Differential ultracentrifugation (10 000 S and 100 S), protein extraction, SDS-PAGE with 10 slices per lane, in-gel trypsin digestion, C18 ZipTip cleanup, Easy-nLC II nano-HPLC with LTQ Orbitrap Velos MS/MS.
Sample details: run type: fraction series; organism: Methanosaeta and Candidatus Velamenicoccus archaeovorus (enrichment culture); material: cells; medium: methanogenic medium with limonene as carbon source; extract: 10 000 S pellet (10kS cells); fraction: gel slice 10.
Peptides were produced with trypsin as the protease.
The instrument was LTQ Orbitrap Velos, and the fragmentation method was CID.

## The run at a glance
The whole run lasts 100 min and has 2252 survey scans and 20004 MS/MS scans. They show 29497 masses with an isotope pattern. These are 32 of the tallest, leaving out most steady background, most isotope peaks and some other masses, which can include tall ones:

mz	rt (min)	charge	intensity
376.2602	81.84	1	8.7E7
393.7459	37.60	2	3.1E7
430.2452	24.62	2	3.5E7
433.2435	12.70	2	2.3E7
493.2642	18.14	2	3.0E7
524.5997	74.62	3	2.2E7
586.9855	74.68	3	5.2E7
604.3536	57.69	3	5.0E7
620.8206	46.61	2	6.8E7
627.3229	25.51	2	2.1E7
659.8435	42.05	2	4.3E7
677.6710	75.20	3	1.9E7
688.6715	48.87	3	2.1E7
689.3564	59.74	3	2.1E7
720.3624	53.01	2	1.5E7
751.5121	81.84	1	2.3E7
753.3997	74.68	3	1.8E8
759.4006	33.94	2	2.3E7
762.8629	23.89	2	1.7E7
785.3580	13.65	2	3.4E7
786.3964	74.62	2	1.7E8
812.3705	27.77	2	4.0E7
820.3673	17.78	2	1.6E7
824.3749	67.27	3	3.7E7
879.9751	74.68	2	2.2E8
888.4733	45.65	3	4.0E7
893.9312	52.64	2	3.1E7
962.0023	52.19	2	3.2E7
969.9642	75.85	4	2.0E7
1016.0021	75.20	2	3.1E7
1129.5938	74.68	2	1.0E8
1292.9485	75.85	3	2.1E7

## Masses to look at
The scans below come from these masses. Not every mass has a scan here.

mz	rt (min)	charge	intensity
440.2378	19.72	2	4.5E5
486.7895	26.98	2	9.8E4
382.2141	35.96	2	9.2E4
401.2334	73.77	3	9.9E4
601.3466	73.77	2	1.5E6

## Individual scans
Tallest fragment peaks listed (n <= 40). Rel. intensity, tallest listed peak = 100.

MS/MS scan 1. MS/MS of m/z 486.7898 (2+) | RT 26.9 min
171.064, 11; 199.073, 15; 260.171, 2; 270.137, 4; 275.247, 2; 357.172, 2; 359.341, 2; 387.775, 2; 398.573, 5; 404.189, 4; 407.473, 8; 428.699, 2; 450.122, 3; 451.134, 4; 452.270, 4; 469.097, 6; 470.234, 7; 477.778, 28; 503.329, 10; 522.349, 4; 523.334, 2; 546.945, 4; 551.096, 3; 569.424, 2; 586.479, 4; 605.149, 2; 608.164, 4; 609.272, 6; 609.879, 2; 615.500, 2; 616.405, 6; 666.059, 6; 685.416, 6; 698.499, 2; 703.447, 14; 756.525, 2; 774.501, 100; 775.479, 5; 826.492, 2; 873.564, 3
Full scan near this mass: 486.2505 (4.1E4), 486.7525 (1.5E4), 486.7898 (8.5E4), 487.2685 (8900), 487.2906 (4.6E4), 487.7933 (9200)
Peptide call: TPASLKIDK
Confidence: confident, 98%
Peak labels: [(270.137, "b3"), (357.172, "b4"), (452.270, "b5-H2O"), (477.778, "p-H2O 2+"), (503.329, "y4"), (616.405, "y5"), (685.416, "y6-H2O"), (703.447, "y6"), (774.501, "y7"), (826.492, "b8")]

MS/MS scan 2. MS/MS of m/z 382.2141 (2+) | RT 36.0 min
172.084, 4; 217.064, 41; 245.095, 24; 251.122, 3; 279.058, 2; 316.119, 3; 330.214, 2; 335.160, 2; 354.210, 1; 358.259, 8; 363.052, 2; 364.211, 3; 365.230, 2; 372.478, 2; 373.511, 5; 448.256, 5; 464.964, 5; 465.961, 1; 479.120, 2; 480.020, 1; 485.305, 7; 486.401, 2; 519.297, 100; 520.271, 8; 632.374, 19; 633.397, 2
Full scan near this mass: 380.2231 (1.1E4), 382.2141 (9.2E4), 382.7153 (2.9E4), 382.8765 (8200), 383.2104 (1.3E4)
Peptide call: MIALMGK
Confidence: probable, 95%
Peak labels: [(448.256, "y4"), (519.297, "y5"), (632.374, "y6")]

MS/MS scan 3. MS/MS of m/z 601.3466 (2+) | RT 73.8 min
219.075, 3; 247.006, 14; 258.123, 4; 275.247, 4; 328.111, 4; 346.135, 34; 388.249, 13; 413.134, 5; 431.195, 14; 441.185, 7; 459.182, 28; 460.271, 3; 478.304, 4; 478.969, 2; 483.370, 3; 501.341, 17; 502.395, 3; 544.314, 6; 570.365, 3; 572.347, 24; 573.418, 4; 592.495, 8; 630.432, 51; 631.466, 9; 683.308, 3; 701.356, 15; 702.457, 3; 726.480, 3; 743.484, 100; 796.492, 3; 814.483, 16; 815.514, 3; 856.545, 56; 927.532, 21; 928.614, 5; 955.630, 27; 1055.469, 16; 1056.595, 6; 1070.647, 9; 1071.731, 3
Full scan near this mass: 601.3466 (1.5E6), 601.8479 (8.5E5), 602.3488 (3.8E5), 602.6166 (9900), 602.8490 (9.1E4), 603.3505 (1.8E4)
Peptide call: MDVILELLQK
Confidence: confident, 99%
Peak labels: [(219.075, "a2"), (346.135, "b3"), (388.249, "y3"), (478.304, "y8 2+"), (501.341, "y4"), (701.356, "b6"), (743.484, "y6"), (856.545, "y7"), (927.532, "b8"), (955.630, "y8"), (1070.647, "y9")]

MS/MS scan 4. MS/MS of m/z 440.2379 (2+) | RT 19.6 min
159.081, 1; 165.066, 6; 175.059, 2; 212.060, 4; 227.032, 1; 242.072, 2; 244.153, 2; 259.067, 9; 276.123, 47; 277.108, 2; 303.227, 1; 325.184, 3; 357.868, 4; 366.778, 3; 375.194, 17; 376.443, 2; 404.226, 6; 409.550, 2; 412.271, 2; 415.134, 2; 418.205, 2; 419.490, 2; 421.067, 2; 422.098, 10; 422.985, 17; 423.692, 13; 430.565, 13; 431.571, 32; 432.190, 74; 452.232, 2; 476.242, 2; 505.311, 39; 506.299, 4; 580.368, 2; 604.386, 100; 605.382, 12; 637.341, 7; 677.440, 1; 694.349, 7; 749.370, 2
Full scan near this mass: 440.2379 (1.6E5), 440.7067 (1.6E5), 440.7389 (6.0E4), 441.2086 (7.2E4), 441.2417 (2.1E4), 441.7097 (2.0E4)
Peptide call: FQVTTQR
Confidence: probable, 90%
Peak labels: [(375.194, "b3"), (404.226, "y3"), (476.242, "b4")]

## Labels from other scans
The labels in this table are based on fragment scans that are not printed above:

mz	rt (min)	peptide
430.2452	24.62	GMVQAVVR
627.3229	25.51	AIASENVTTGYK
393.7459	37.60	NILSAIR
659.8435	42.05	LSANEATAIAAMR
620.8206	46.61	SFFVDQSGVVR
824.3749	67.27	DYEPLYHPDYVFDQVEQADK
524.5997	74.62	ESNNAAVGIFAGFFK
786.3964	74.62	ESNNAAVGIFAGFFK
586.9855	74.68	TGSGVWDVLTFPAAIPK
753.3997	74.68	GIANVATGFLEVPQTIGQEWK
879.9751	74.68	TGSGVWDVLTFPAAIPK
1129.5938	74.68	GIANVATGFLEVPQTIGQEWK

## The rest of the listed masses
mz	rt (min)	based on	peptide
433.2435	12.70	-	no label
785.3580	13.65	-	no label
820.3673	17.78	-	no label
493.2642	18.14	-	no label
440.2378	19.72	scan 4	FQVTTQR
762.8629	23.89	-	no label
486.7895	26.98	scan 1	TPASLKIDK
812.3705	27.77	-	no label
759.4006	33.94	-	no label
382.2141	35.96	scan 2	MIALMGK
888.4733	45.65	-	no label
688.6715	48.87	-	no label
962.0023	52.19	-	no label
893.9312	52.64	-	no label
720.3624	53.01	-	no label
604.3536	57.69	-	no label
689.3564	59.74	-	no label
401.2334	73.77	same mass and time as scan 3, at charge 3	MDVILELLQK
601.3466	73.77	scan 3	MDVILELLQK
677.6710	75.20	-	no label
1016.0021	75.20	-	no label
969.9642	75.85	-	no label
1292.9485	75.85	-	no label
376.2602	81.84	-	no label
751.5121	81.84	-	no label